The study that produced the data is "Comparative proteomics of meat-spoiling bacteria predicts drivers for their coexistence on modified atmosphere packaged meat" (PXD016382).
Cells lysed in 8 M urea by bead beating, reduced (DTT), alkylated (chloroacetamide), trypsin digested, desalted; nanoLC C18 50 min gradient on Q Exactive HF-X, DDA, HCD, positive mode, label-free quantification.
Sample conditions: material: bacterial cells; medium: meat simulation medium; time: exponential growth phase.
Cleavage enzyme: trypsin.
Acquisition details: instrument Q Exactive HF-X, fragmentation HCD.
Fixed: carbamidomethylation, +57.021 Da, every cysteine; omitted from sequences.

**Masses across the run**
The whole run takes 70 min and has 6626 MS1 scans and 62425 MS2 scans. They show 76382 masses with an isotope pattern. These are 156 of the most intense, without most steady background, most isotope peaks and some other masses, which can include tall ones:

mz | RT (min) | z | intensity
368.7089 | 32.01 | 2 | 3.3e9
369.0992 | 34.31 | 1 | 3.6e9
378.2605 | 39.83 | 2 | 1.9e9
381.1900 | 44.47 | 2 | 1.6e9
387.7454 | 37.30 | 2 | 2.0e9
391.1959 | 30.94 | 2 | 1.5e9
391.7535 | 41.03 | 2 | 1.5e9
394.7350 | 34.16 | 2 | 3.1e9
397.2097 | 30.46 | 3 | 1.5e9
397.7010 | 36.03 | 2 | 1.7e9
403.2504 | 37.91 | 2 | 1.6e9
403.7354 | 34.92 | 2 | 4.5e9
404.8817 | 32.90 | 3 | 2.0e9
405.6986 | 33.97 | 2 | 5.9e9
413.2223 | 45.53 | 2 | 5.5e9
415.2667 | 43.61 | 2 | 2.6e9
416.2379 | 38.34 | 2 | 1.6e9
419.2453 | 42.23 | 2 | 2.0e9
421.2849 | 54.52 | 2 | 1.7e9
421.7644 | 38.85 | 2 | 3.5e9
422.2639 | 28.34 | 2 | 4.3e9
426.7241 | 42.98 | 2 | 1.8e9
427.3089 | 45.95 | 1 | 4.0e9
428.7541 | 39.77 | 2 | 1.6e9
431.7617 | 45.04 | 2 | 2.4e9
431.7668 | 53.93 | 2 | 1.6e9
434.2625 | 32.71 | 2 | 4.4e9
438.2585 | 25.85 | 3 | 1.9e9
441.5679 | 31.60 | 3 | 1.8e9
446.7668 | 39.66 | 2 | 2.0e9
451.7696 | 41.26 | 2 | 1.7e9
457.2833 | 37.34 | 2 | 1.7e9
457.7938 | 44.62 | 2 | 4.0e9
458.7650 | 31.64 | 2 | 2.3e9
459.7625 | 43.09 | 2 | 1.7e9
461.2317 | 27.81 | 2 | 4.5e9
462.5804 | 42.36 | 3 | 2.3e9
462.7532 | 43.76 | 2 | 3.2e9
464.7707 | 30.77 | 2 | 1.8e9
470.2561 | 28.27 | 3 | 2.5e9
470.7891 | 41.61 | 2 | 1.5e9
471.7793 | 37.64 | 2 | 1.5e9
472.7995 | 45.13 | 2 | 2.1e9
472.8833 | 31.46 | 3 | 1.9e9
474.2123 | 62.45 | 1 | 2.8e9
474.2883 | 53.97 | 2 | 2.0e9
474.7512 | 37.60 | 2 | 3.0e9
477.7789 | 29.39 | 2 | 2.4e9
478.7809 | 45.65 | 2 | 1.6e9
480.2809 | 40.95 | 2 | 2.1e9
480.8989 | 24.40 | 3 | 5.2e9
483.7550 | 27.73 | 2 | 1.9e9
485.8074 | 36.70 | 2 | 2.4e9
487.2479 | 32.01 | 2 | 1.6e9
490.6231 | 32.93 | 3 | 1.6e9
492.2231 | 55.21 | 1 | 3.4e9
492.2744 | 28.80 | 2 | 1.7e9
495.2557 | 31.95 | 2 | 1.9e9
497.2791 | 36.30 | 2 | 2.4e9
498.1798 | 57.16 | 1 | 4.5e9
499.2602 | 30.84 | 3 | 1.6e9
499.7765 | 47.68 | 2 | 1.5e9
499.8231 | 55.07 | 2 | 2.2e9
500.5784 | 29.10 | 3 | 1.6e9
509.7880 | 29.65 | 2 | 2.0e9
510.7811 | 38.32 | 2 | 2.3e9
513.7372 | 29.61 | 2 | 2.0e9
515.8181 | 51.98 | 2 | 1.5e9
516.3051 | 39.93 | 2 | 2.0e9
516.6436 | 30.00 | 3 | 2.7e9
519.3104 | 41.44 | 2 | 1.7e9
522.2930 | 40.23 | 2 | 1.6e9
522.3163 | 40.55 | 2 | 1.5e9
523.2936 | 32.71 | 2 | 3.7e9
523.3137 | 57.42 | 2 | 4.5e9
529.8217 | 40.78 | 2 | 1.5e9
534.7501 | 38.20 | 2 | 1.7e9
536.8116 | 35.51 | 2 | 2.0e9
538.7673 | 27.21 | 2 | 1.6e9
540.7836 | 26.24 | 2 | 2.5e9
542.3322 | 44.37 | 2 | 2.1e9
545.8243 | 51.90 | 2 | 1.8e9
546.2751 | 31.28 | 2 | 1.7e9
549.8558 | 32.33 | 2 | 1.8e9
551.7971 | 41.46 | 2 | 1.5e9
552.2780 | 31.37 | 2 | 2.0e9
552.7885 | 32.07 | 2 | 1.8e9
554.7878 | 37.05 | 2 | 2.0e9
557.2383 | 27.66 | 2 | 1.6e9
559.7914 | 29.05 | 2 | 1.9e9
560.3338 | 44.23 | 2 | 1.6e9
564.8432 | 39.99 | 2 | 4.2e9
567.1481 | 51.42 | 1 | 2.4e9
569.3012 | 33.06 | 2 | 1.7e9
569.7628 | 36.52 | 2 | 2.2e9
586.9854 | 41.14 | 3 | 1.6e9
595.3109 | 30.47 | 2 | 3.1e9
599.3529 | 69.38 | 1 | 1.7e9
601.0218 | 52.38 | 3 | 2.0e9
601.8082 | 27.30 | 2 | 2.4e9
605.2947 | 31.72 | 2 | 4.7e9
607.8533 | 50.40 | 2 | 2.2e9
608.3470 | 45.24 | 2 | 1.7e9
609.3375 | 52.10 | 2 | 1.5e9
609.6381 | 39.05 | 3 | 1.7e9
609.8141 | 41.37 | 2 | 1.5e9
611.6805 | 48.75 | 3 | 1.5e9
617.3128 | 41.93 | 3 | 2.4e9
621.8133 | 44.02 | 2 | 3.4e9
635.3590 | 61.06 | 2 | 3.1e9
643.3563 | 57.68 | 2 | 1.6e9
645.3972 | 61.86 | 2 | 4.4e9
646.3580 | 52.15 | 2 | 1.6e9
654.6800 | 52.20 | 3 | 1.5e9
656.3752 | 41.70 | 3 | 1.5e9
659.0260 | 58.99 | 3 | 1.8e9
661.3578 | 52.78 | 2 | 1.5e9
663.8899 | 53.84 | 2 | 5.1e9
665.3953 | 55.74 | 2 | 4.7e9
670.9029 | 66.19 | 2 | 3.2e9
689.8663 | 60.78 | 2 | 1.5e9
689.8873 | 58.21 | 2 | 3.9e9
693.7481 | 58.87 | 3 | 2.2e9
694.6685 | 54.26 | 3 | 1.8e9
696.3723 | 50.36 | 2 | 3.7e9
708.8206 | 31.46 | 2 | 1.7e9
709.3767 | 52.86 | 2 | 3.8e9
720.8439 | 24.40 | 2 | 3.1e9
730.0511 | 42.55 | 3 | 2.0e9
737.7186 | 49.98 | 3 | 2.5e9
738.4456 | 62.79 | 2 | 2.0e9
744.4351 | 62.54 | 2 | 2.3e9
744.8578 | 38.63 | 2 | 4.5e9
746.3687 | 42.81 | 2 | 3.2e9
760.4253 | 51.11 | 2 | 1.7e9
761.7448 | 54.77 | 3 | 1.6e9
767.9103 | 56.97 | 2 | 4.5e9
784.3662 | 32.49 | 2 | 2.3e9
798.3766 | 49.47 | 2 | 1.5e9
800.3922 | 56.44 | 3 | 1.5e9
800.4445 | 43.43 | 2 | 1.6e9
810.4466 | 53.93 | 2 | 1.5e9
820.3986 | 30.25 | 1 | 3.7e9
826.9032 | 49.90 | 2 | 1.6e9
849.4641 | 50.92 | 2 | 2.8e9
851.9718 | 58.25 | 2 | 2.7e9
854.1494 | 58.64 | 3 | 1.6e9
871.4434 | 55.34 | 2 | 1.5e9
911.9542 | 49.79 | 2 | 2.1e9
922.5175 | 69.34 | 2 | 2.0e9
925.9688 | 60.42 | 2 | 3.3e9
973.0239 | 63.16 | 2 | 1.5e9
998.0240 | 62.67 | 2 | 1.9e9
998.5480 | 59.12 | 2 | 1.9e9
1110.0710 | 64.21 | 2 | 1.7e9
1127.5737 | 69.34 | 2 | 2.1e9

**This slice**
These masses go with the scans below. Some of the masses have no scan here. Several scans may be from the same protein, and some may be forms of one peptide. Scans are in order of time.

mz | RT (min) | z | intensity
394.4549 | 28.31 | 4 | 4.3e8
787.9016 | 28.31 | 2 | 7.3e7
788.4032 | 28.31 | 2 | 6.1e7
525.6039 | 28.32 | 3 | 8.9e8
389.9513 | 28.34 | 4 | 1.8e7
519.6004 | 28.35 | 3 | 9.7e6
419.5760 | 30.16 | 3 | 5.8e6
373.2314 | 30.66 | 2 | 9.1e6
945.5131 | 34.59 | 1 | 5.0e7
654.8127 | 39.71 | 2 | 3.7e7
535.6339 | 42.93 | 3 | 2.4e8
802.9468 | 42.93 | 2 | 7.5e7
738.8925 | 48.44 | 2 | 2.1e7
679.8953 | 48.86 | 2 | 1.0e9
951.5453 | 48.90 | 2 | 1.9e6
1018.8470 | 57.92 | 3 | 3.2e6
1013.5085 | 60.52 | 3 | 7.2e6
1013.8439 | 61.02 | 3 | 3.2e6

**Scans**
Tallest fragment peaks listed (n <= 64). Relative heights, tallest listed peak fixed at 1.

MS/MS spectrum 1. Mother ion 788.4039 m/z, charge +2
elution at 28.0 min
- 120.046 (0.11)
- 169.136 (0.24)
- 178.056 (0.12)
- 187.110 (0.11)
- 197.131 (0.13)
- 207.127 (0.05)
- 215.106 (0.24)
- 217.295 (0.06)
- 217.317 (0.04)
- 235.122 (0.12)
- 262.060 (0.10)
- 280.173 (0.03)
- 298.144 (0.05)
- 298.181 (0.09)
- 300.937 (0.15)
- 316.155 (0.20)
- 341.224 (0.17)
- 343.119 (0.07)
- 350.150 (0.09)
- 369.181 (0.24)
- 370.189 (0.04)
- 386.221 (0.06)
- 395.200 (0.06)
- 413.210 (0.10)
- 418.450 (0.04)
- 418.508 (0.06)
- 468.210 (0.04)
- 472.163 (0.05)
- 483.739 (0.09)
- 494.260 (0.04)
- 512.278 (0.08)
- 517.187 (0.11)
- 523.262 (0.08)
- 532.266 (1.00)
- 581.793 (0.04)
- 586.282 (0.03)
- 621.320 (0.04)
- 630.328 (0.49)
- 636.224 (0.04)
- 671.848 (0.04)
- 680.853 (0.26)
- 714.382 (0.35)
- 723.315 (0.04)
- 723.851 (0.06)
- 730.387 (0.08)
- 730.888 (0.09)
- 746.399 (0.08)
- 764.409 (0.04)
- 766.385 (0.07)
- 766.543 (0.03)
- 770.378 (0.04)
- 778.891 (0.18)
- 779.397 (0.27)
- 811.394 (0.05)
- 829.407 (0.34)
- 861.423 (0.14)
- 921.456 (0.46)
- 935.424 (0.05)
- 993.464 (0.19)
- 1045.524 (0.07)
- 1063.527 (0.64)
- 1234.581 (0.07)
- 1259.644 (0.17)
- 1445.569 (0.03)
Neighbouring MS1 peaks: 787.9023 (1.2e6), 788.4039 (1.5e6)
Suggested sequence: DVTPVPHN[Deamidated]GCRPPK selected as M+1, 0.60
Source protein: Small ribosomal subunit protein uS11 (rpsK, A0AAW9K0P6), if the peptide is right
Interpreted peaks: 169.136 [int PV-CO], 187.110 [a2], 197.131 [int PV], 207.127 [int PH-CO], 215.106 [b2], 235.122 [int PH], 298.144 [b3-H2O], 298.181 [int VTP], 316.155 [b3], 341.224 [y3], 350.150 [int PHN[Deamidated]], 395.200 [b4-H2O], 413.210 [b4], 483.739 [y8^2], 512.278 [b5], 532.266 [y9^2], 630.328 [y11^2], 671.848 [y12-H2O^2], 680.853 [y12^2], 714.382 [y6], 723.315 [int PHN[Deamidated]GCR], 730.387 [y13^2], 730.888 [y13^2 13C], 746.399 [b7], 778.891 [parent-H2O^2], 779.397 [parent-H2O^2 13C], 829.407 [y7], 861.423 [b8], 1063.527 [y9], 1234.581 [b11], 1259.644 [y11]

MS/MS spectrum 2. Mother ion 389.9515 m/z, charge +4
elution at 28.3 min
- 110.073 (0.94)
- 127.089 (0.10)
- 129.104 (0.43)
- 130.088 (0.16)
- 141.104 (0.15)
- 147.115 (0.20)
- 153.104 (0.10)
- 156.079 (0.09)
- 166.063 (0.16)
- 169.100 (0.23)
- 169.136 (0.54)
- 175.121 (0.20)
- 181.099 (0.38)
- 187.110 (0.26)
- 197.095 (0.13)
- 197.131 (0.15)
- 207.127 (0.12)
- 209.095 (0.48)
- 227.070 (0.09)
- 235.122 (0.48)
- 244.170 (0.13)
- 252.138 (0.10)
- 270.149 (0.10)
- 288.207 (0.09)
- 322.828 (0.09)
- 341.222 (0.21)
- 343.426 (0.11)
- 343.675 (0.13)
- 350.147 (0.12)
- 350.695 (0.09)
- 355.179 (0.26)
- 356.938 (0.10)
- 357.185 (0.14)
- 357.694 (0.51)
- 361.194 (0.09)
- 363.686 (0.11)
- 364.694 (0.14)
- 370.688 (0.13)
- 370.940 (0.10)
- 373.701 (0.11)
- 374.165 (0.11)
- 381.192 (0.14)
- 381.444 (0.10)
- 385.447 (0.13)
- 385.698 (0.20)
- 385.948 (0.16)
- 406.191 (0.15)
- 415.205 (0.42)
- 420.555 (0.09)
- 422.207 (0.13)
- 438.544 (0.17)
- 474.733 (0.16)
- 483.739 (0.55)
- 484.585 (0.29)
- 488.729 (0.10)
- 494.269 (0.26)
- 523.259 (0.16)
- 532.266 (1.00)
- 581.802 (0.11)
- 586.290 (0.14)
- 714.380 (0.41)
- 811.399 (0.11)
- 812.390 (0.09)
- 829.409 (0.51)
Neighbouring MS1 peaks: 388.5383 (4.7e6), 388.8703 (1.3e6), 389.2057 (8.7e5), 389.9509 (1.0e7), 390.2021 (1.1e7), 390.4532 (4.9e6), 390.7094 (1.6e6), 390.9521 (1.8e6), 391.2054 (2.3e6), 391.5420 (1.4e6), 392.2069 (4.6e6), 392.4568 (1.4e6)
Suggested sequence: DVTPVPHN[Ammonia-loss]GCRPPK, 0.90
Source protein: Small ribosomal subunit protein uS11 (rpsK, A0AAW9K0P6)
Interpreted peaks: 110.073 [H immonium], 129.104 [y1-H2O], 130.088 [y1-NH3], 147.115 [y1], 187.110 [a2], 197.095 [b2-H2O], 244.170 [y2], 341.222 [y3], 357.694 [y6^2], 361.194 [y13^4], 364.694 [b7-H2O^2], 373.701 [b7^2], 374.165 [int GCR], 385.447 [parent-H2O^4], 385.698 [parent-NH3^4], 385.948 [parent-NH3^4 13C], 406.191 [b11^3], 422.207 [b8^2], 438.544 [b12^3], 474.733 [y8^2], 494.269 [b5-H2O], 523.259 [y9^2], 714.380 [y6], 811.399 [y7]

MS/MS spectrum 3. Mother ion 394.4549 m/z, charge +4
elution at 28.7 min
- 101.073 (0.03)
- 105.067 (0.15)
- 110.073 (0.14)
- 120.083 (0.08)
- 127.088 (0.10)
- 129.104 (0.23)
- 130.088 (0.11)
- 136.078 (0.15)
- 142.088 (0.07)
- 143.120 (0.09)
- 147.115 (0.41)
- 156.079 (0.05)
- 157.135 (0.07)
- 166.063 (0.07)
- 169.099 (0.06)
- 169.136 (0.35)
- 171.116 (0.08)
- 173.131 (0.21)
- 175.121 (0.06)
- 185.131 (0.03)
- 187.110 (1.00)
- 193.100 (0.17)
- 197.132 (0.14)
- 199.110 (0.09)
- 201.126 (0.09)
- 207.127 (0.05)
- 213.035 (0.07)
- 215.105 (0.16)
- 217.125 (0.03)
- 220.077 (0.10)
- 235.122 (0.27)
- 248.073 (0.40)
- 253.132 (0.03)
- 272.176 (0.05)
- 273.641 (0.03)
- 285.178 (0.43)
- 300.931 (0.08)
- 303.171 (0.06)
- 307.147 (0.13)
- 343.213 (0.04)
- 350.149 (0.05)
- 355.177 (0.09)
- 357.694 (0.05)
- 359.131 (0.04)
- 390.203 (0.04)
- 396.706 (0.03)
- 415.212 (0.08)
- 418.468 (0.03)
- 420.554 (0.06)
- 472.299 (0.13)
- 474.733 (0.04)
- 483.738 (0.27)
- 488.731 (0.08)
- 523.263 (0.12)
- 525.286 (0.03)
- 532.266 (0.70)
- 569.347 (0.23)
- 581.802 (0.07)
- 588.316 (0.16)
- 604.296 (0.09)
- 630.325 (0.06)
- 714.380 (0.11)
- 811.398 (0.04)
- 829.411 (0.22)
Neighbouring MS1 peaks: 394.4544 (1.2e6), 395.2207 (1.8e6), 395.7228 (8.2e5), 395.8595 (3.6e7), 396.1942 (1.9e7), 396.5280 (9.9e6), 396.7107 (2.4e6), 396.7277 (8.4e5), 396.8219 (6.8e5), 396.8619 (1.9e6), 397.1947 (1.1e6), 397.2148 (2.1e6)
Relative to scan 2, this peptide measures about 18.01 Da heavier. Shared peaks include that scan's y1, y6 and y6^2. Moved by the same mass, divided by the ion's charge: that scan's y7 to 829.411, y8^2 to 483.738, y9^2 to 532.266.
Suggested sequence: DVTPVPHN[Deamidated]GCRPPK, 0.99
Source protein: Small ribosomal subunit protein uS11 (rpsK, A0AAW9K0P6)
Interpreted peaks: 110.073 [H immonium], 129.104 [y1-H2O], 130.088 [y1-NH3], 147.115 [y1], 169.136 [int PV-CO], 171.116 [y3^2], 173.131 [int VT-CO], 187.110 [a2], 197.132 [int PV], 199.110 [int TP], 201.126 [int VT], 207.127 [int PH-CO], 215.105 [b2], 235.122 [int PH], 350.149 [int PHN[Deamidated]], 355.177 [y9^3], 357.694 [y6^2], 415.212 [y7^2], 420.554 [y11^3], 483.738 [y8^2], 532.266 [y9^2], 581.802 [y10^2], 630.325 [y11^2], 714.380 [y6], 829.411 [y7]

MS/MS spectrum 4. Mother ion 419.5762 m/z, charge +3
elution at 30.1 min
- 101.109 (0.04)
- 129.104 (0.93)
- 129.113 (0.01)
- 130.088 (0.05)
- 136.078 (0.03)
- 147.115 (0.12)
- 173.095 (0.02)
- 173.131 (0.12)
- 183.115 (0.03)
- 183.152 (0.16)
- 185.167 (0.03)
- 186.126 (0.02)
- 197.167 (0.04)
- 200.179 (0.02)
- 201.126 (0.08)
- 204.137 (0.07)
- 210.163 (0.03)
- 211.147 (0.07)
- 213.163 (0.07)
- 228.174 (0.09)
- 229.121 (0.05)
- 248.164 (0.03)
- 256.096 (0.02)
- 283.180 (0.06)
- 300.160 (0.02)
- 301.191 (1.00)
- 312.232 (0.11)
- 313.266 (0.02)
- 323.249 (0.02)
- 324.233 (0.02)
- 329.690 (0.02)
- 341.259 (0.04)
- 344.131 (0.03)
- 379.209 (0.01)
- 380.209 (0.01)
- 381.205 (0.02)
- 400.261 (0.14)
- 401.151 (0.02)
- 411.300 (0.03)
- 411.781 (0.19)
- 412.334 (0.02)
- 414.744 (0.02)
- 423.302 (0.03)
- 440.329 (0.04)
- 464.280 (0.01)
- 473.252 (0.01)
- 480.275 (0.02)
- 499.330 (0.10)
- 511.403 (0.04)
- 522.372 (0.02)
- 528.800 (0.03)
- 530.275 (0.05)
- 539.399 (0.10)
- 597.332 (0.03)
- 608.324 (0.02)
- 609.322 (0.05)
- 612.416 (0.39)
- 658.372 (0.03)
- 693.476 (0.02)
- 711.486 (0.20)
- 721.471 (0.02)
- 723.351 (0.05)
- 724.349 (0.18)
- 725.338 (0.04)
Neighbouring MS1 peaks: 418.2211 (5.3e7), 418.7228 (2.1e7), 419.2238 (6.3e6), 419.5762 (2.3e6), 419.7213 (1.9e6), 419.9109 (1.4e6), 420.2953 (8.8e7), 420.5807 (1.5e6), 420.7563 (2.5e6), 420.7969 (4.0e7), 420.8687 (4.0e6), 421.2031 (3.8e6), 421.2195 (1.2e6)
Suggested sequence: TVEVAVKGPGSGR, 0.90
Source protein: Small ribosomal subunit protein uS11 (rpsK, A0AAW9K0P6)
Interpreted peaks: 101.109 [K immonium], 173.131 [a2], 183.115 [b2-H2O], 201.126 [b2], 329.690 [y7^2], 414.744 [y9^2], 464.280 [y10^2], 473.252 [y5], 528.800 [y11^2], 530.275 [y6], 658.372 [y7]
Probably mixed in: KVIVVPGK, 2+, precursor 420.29. Ions: 147.115 [y1], 204.137 [y2], 228.174 [b2], 301.191 [y3], 341.259 [b3], 400.261 [y4], 440.329 [b4], 499.330 [y5], 539.399 [b5], 612.416 [y6], 693.476 [b7], 711.486 [y7]

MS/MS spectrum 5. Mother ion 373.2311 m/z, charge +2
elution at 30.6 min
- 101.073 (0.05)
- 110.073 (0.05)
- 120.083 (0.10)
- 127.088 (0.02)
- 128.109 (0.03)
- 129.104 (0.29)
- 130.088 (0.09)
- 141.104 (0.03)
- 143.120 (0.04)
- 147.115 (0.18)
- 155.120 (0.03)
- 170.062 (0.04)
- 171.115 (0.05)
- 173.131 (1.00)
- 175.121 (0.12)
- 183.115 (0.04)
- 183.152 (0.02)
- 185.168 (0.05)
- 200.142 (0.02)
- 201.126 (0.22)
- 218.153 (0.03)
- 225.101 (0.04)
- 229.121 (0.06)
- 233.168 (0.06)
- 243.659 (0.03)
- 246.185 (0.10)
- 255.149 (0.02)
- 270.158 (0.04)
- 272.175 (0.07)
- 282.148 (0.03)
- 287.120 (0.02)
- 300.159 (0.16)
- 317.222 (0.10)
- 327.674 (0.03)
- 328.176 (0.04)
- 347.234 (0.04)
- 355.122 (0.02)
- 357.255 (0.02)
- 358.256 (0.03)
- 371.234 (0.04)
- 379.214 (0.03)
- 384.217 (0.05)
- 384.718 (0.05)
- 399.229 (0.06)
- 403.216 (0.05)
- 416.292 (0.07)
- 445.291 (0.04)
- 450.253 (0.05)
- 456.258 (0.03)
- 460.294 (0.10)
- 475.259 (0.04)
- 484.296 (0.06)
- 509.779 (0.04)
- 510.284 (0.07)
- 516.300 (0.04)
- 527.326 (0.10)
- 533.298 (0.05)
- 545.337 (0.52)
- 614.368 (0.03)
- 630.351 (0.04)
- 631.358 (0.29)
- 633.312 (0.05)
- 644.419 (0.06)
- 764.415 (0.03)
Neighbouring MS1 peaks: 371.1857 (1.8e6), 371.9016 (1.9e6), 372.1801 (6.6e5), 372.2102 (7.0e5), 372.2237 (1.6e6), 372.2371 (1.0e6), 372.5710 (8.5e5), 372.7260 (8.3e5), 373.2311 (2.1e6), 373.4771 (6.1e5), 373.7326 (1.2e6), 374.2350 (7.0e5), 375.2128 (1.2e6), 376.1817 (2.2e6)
Suggested sequence: TVEVAVK, 0.99
Source protein: Small ribosomal subunit protein uS11 (rpsK, A0AAW9K0P6)
Interpreted peaks: 129.104 [y1-H2O], 130.088 [y1-NH3], 143.120 [int VA-CO], 147.115 [y1], 171.115 [int VA], 173.131 [a2], 183.115 [b2-H2O], 201.126 [b2], 229.121 [int VE], 246.185 [y2], 282.148 [int EVA-H2O], 300.159 [int EVA], 317.222 [y3], 399.229 [int VEVA], 416.292 [y4], 527.326 [y5-H2O], 545.337 [y5]

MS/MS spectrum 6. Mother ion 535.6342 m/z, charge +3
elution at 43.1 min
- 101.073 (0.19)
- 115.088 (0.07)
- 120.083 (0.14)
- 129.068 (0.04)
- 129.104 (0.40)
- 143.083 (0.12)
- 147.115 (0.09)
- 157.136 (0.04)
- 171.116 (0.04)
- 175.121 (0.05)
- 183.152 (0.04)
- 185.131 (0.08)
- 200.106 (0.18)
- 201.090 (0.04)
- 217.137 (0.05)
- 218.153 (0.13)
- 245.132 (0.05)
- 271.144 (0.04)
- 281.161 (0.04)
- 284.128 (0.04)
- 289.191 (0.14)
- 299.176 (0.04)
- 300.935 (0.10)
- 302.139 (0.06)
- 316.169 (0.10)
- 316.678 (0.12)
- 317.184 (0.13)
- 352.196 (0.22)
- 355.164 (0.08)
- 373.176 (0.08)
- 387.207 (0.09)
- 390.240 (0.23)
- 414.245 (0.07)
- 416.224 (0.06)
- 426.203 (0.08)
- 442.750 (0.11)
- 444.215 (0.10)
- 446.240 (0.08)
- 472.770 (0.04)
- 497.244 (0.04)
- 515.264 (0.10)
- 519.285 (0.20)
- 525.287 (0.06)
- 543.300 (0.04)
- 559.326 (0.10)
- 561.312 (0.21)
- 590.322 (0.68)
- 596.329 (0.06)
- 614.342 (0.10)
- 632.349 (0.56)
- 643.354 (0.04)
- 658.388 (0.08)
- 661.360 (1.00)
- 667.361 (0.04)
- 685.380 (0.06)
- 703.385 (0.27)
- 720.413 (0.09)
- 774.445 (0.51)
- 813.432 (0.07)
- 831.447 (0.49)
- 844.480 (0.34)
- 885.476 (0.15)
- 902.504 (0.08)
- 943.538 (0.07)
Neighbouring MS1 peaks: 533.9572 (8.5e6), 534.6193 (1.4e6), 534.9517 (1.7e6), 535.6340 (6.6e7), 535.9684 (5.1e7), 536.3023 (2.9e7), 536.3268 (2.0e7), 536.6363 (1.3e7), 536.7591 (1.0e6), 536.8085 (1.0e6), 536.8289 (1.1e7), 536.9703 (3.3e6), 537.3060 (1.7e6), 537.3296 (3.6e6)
Suggested sequence: KSTPFAAQLAAETAAK, 0.99
Source protein: Small ribosomal subunit protein uS11 (rpsK, A0AAW9K0P6)
Interpreted peaks: 101.073 [Q immonium], 115.088 [int AA-CO], 120.083 [F immonium], 129.104 [y1-H2O], 143.083 [int AA], 147.115 [y1], 157.136 [int LA-CO], 185.131 [int LA], 200.106 [int AQ], 201.090 [int AE], 217.137 [int PF-CO], 218.153 [y2], 245.132 [int PF], 271.144 [int AAQ], 281.161 [b5^2], 284.128 [int AET-H2O], 289.191 [y3], 299.176 [b3-H2O], 302.139 [int AET], 316.169 [int PFA], 316.678 [b6^2], 317.184 [b3], 352.196 [b7^2], 373.176 [int AAET], 387.207 [int PFAA], 390.240 [y4], 416.224 [b8^2], 442.750 [y9-H2O^2], 472.770 [b9^2], 519.285 [y5], 543.300 [b5-H2O], 561.312 [b5], 590.322 [y6], 596.329 [y12^2], 614.342 [b6-H2O], 632.349 [b6], 643.354 [y7-H2O], 661.360 [y7], 685.380 [b7-H2O], 703.385 [b7], 774.445 [y8], 813.432 [b8-H2O], 831.447 [b8], 885.476 [y9-NH3], 902.504 [y9]

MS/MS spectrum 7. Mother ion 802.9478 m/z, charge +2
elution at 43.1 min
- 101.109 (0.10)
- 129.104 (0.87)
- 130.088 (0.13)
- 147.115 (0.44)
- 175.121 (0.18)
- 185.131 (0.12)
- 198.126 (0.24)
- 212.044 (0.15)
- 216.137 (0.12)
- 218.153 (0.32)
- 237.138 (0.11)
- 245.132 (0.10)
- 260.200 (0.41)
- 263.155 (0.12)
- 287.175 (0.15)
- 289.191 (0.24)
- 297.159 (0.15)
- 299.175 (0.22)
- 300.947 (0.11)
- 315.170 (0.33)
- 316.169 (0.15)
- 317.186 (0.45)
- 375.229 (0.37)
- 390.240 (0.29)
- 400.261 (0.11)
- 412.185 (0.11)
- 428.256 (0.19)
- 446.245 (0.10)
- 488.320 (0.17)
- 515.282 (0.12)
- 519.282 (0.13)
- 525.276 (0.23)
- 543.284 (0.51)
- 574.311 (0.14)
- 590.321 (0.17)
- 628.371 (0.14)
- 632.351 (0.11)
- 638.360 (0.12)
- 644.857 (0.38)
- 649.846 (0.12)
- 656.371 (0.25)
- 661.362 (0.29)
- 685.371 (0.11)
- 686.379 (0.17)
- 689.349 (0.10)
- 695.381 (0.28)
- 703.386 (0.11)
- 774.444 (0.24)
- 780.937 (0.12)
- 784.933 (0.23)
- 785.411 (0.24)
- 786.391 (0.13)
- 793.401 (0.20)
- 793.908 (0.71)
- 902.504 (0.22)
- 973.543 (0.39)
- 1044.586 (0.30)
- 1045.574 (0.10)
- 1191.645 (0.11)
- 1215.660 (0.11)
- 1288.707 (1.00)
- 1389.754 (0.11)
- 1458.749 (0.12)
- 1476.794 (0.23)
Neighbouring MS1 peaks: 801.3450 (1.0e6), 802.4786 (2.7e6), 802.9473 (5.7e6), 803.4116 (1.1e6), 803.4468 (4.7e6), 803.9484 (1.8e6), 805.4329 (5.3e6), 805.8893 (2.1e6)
The same neutral mass as scan 6, at another charge and at about the same time. The peaks in common include scan 6's y2, y3, y4, y5, y6, y7, y8 and y9.
Suggested sequence: KSTPFAAQLAAETAAK, 0.99
Source protein: Small ribosomal subunit protein uS11 (rpsK, A0AAW9K0P6)
Interpreted peaks: 101.109 [a1], 129.104 [y1-H2O], 130.088 [y1-NH3], 147.115 [y1], 185.131 [int LA], 198.126 [b2-H2O], 216.137 [b2], 218.153 [y2], 245.132 [int PF], 289.191 [y3], 299.175 [b3-H2O], 316.169 [int PFA], 317.186 [b3], 390.240 [y4], 519.282 [y5], 590.321 [y6], 632.351 [b6], 644.857 [y13^2], 649.846 [b13-H2O^2], 661.362 [y7], 685.371 [b7-H2O], 686.379 [y14-H2O^2], 695.381 [y14^2], 703.386 [b7], 774.444 [y8], 902.504 [y9], 973.543 [y10], 1044.586 [y11], 1191.645 [y12], 1215.660 [b12], 1288.707 [y13], 1389.754 [y14], 1476.794 [y15]

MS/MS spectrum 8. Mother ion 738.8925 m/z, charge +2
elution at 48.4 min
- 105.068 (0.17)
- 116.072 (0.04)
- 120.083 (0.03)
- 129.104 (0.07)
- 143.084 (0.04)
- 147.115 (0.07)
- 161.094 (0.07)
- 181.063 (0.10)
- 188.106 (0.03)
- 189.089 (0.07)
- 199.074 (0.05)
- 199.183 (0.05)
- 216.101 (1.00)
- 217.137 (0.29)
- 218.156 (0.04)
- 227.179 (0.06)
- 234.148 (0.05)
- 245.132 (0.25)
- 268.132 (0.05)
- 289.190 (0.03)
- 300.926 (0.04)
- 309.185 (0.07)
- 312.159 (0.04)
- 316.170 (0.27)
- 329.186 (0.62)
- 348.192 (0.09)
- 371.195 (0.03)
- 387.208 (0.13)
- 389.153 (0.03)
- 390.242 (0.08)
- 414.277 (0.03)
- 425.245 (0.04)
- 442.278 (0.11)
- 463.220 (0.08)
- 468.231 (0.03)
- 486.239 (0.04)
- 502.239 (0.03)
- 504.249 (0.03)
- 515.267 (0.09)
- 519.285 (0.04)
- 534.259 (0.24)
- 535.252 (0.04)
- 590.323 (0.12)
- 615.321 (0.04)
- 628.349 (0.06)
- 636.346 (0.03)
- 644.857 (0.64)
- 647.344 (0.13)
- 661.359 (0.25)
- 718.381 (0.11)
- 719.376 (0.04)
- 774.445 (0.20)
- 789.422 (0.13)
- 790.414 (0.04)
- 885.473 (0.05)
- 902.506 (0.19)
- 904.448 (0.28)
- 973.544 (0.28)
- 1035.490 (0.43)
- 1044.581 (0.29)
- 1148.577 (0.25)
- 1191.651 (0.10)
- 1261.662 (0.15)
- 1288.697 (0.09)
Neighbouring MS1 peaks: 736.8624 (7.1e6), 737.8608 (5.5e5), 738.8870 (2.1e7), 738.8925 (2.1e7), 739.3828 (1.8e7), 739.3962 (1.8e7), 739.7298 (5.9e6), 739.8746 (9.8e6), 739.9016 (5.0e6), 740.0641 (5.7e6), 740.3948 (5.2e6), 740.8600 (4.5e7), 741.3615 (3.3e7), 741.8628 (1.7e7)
Compared with scan 6, this peptide measures about 128.11 Da lighter. Shared peaks include that scan's y1, y3, y4, y5, y6, y7, y8 and y9. Moved by the same mass: that scan's b6 to 504.249 (b5 here).
Suggested sequence: STPFAAQLAAETAAK, 0.90
Source protein: Small ribosomal subunit protein uS11 (rpsK, A0AAW9K0P6)
Interpreted peaks: 120.083 [F immonium], 129.104 [y1-H2O], 147.115 [y1], 161.094 [a2], 189.089 [b2], 268.132 [b3-H2O], 289.190 [y3], 316.170 [int PFA], 387.208 [int PFAA], 390.242 [y4], 486.239 [b5-H2O], 504.249 [b5], 515.267 [int PFAAQ], 519.285 [y5], 590.323 [y6], 628.349 [int PFAAQL], 636.346 [y13-NH3^2], 644.857 [y13^2], 661.359 [y7], 774.445 [y8], 885.473 [y9-NH3], 902.506 [y9], 973.544 [y10], 1044.581 [y11], 1191.651 [y12], 1288.697 [y13]
Probably mixed in: SQLLMDAAIADNSK, 2+, precursor 738.88. Ions: 216.101 [b2], 234.148 [y2], 329.186 [b3], 348.192 [y3], 463.220 [y4], 534.259 [y5], 647.344 [y6], 718.381 [y7], 789.422 [y8], 904.448 [y9], 1035.490 [y10], 1148.577 [y11], 1261.662 [y12]

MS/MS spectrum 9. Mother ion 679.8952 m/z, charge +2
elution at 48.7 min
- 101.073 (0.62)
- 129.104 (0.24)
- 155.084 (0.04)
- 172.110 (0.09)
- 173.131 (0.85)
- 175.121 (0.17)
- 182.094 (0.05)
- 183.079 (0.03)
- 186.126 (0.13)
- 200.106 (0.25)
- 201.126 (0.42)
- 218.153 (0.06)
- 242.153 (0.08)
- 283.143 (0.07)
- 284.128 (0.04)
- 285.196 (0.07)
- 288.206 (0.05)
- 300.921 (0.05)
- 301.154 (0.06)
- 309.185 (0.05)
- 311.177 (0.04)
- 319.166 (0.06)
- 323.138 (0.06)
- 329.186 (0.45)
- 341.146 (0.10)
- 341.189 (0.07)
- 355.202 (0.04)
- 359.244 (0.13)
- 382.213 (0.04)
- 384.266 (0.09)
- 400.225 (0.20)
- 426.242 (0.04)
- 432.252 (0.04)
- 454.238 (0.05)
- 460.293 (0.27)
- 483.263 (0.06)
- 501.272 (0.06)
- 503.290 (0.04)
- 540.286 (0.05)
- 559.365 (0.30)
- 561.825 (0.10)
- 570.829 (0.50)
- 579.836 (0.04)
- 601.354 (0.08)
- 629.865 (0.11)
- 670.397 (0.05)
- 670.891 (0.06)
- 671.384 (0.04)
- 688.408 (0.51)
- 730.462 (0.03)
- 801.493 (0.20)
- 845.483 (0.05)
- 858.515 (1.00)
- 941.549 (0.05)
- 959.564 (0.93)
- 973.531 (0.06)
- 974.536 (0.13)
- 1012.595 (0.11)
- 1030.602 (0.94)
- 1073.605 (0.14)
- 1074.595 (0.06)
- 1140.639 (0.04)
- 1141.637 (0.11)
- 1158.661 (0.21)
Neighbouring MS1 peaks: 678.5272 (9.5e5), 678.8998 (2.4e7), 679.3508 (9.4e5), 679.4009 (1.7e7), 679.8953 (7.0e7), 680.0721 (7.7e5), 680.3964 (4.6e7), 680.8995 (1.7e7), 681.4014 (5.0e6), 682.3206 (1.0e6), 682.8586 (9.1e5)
Suggested sequence: SLQATGLEVTAIR, 0.99
Source protein: Small ribosomal subunit protein uS11 (rpsK, A0AAW9K0P6)
Interpreted peaks: 101.073 [Q immonium], 172.110 [int QA-CO], 173.131 [a2], 175.121 [y1], 200.106 [int QA], 201.126 [b2], 242.153 [int LQ], 283.143 [int QAT-H2O], 288.206 [y2], 301.154 [int QAT], 311.177 [b3-H2O], 329.186 [b3], 359.244 [y3], 382.213 [b4-H2O], 400.225 [b4], 460.293 [y4], 483.263 [b5-H2O], 501.272 [b5], 540.286 [b6-H2O], 559.365 [y5], 570.829 [y11-H2O^2], 579.836 [y11^2], 670.397 [y6-H2O], 670.891 [parent-H2O^2], 671.384 [b7], 688.408 [y6], 801.493 [y7], 858.515 [y8], 941.549 [y9-H2O], 959.564 [y9], 1012.595 [y10-H2O], 1030.602 [y10], 1141.637 [y11-NH3], 1158.661 [y11]
Probably mixed in: VGKVEDILALGDK, 2+, precursor 678.90. Ions: 285.196 [b3], 319.166 [y3], 384.266 [b4], 432.252 [y4], 503.290 [y5], 973.531 [y9]

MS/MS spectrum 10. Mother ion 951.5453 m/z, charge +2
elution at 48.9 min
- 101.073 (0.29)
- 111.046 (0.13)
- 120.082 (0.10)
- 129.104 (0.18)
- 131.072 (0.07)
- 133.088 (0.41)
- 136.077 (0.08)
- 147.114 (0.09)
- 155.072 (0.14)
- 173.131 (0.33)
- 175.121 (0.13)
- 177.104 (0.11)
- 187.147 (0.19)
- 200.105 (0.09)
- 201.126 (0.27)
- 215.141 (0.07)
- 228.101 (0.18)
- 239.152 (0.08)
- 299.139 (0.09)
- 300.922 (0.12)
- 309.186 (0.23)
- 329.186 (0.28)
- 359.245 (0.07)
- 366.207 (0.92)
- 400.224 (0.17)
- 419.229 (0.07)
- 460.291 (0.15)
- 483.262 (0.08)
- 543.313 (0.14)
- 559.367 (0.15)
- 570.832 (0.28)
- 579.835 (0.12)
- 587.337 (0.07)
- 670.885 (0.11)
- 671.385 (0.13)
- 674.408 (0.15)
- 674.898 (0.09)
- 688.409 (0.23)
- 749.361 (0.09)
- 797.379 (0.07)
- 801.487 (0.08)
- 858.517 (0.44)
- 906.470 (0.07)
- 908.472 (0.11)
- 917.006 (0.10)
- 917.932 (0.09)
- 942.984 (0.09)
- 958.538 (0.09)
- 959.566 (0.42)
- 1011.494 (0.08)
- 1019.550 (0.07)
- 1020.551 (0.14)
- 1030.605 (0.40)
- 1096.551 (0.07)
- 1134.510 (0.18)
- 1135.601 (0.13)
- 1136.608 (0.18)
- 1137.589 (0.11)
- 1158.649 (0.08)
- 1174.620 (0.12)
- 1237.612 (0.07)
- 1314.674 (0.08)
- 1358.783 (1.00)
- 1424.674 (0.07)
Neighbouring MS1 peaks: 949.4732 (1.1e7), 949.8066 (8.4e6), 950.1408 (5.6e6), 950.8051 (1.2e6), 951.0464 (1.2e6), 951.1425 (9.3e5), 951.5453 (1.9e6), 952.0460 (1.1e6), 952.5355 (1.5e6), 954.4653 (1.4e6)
Suggested sequence: EAAIRSLQATGLEVTAIR selected as M+3, 0.90
Source protein: Small ribosomal subunit protein uS11 (rpsK, A0AAW9K0P6)
Interpreted peaks: 101.073 [Q immonium], 175.121 [y1], 329.186 [int SLQ], 359.245 [y3], 400.224 [int SLQA], 460.291 [y4], 559.367 [y5], 570.832 [y11-H2O^2], 579.835 [y11^2], 670.885 [y13-H2O^2], 671.385 [y6-NH3], 688.409 [y6], 801.487 [y7], 858.517 [y8], 959.566 [y9], 1030.605 [y10], 1358.783 [y13]

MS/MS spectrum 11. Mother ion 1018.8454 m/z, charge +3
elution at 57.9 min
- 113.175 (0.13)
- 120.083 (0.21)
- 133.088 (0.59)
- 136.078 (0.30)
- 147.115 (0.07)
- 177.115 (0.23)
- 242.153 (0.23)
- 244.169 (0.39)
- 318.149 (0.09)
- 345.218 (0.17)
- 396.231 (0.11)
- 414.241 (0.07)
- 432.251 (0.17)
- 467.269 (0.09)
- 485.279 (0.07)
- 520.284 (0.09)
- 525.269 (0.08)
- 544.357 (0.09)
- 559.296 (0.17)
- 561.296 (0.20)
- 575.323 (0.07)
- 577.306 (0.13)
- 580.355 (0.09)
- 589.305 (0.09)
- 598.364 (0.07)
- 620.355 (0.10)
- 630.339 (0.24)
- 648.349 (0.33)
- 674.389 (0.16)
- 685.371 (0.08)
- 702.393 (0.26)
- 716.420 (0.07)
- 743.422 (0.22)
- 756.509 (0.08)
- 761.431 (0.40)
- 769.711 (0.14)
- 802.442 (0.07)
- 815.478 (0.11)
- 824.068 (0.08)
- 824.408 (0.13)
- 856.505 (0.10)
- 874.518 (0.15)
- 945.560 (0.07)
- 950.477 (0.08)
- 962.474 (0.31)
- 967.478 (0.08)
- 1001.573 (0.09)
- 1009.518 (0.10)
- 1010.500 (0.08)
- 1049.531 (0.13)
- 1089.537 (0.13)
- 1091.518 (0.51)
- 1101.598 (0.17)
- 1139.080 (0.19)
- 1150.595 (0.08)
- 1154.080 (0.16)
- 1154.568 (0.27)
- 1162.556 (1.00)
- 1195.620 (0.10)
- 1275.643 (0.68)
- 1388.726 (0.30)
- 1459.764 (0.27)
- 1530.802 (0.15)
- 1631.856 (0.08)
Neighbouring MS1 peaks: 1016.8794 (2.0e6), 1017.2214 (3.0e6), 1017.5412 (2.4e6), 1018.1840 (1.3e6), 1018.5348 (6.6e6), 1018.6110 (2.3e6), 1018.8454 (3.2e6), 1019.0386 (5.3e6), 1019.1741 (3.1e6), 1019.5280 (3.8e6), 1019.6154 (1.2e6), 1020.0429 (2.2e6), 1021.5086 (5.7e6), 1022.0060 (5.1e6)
Suggested sequence: STFNNTIVMITDAHGNAISW[Oxidation]SSAGALGFR, 0.35
Source protein: Small ribosomal subunit protein uS11 (rpsK, A0AAW9K0P6), if the peptide is right
Interpreted peaks: 120.083 [F immonium], 318.149 [b3-H2O], 525.269 [y10-H2O^2], 620.355 [y6], 967.478 [y19^2], 1049.531 [y10-H2O], 1089.537 [y21^2], 1139.080 [y22^2], 1154.568 [y11], 1195.620 [y23^2]

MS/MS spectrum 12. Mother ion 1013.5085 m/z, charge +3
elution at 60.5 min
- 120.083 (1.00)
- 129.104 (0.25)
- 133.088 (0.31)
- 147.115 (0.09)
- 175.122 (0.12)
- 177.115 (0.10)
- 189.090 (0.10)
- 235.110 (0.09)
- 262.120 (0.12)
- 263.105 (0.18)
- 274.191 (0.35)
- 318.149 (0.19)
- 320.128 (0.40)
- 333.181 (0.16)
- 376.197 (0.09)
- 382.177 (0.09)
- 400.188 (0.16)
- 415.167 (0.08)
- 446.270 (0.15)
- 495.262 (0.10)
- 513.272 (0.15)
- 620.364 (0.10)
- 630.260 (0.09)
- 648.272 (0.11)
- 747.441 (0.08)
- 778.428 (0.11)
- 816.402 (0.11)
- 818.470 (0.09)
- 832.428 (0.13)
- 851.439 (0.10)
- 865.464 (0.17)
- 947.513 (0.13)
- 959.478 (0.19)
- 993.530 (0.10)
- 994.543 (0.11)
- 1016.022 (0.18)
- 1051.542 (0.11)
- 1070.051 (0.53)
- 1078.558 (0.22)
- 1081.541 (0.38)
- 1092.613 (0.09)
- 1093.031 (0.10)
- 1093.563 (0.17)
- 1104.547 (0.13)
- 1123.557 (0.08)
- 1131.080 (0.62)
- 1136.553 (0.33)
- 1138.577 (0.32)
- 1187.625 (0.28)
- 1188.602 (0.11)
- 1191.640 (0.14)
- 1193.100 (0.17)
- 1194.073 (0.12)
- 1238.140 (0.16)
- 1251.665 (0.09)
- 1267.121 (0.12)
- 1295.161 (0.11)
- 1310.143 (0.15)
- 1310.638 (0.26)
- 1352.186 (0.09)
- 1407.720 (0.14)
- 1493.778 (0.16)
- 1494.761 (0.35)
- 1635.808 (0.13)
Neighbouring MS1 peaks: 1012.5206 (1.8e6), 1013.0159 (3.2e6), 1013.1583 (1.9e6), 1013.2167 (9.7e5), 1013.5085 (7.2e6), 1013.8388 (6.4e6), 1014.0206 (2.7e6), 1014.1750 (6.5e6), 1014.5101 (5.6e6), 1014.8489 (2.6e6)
Suggested sequence: STFNNTIVMITDAHGNAISWSSAGALGFR, 0.99
Source protein: Small ribosomal subunit protein uS11 (rpsK, A0AAW9K0P6)
Interpreted peaks: 120.083 [F immonium], 175.122 [y1], 189.090 [b2], 262.120 [int FN], 318.149 [b3-H2O], 620.364 [y6], 648.272 [b6-NH3], 778.428 [y8], 851.439 [y17^2], 865.464 [y9], 959.478 [y19^2], 1016.022 [y20^2], 1051.542 [y10], 1081.541 [y21^2], 1104.547 [b10-NH3], 1131.080 [y22^2], 1138.577 [y11], 1187.625 [y23^2], 1238.140 [y24^2], 1251.665 [y12], 1295.161 [y25^2], 1352.186 [y26^2], 1493.778 [y15]
Probably mixed in: TASGTISSEIMEATTVIGEK, 2+, precursor 1013.02. Ions: 147.115 [y1], 333.181 [y3], 446.270 [y4], 818.470 [y8], 947.513 [y9], 1078.558 [y10], 1191.640 [y11], 1407.720 [y13], 1494.761 [y14]

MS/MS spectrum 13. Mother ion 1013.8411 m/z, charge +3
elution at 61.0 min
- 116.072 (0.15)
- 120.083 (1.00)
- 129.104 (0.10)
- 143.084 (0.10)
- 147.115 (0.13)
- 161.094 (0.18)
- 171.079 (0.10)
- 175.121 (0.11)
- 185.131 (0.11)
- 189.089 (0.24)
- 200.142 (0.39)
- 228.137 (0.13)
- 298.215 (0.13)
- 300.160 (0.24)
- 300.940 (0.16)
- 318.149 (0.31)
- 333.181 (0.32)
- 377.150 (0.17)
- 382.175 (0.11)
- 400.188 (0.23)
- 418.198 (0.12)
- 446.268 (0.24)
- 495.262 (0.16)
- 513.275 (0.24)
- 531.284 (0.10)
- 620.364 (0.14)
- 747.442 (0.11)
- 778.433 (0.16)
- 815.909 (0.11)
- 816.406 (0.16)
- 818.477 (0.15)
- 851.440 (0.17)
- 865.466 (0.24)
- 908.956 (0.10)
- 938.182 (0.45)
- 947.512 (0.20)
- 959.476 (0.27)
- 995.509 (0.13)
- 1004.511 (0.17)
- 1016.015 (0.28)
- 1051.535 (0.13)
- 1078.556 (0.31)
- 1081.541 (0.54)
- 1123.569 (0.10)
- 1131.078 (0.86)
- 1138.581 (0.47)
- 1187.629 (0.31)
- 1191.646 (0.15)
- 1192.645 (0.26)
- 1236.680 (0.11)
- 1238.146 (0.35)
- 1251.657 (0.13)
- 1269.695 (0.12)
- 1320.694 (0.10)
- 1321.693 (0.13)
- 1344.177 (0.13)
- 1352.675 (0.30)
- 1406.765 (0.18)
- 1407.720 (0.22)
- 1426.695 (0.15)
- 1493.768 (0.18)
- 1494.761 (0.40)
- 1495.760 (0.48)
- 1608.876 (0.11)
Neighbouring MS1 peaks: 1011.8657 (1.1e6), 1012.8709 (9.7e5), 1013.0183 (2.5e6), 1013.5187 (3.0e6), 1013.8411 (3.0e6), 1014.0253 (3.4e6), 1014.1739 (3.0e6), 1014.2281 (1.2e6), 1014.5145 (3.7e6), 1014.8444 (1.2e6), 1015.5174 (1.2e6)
Against scan 12, this peptide measures about 1.00 Da heavier. Shared peaks include that scan's y15, y17^2, y19^2, y20^2, y21^2, y22^2, y23^2 and y24^2. Moved by the same mass, divided by the ion's charge: that scan's y26^2 to 1352.675.
Suggested sequence: STFNN[Deamidated]TIVMITDAHGNAISWSSAGALGFR, 0.55; alternatively STFN[Deamidated]NTIVMITDAHGNAISWSSAGALGFR, 0.40
Source protein: Small ribosomal subunit protein uS11 (rpsK, A0AAW9K0P6)
Interpreted peaks for the leading candidate: 120.083 [F immonium], 161.094 [a2], 171.079 [b2-H2O], 175.121 [y1], 185.131 [int AI], 189.089 [b2], 318.149 [b3-H2O], 377.150 [int FNN[Deamidated]], 620.364 [y6], 778.433 [y8], 815.909 [y16^2], 816.406 [y16^2 13C], 851.440 [y17^2], 865.466 [y9], 908.956 [y18^2], 959.476 [y19^2], 1016.015 [y20^2], 1051.535 [y10], 1081.541 [y21^2], 1131.078 [y22^2], 1138.581 [y11], 1187.629 [y23^2], 1238.146 [y24^2], 1251.657 [y12], 1344.177 [y26-NH3^2], 1352.675 [y26^2], 1493.768 [y15]

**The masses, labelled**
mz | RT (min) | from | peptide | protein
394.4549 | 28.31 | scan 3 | DVTPVPHN[Deamidated]GCRPPK | rpsK
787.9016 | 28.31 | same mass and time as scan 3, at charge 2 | DVTPVPHN[Deamidated]GCRPPK | rpsK
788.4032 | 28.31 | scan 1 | DVTPVPHN[Deamidated]GCRPPK selected as M+1 (uncertain) | rpsK, if the peptide is right
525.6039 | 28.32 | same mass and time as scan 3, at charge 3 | DVTPVPHN[Deamidated]GCRPPK | rpsK
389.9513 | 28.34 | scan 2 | DVTPVPHN[Ammonia-loss]GCRPPK | rpsK
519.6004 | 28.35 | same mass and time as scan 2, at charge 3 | DVTPVPHN[Ammonia-loss]GCRPPK | rpsK
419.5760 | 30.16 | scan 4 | TVEVAVKGPGSGR | rpsK
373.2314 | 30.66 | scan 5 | TVEVAVK | rpsK
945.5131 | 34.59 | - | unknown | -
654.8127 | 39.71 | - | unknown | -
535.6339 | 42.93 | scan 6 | KSTPFAAQLAAETAAK | rpsK
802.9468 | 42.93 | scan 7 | KSTPFAAQLAAETAAK | rpsK
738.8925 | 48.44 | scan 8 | STPFAAQLAAETAAK | rpsK
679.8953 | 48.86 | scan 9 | SLQATGLEVTAIR | rpsK
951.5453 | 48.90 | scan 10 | EAAIRSLQATGLEVTAIR selected as M+3 | rpsK
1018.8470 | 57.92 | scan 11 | STFNNTIVMITDAHGNAISW[Oxidation]SSAGALGFR (only a guess) | rpsK, if the peptide is right
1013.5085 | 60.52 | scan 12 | STFNNTIVMITDAHGNAISWSSAGALGFR | rpsK
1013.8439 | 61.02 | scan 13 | STFNN[Deamidated]TIVMITDAHGNAISWSSAGALGFR (site uncertain) | rpsK

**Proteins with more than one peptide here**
- Scans 2, 3, 4, 5, 6, 7, 8, 9, 10, 12 and 13: 8 peptides of Small ribosomal subunit protein uS11 (rpsK, A0AAW9K0P6). These scans cover residues 25-53, 57-72 and 81-125 of its 129 residues. Scans 1 and 11 may belong here too.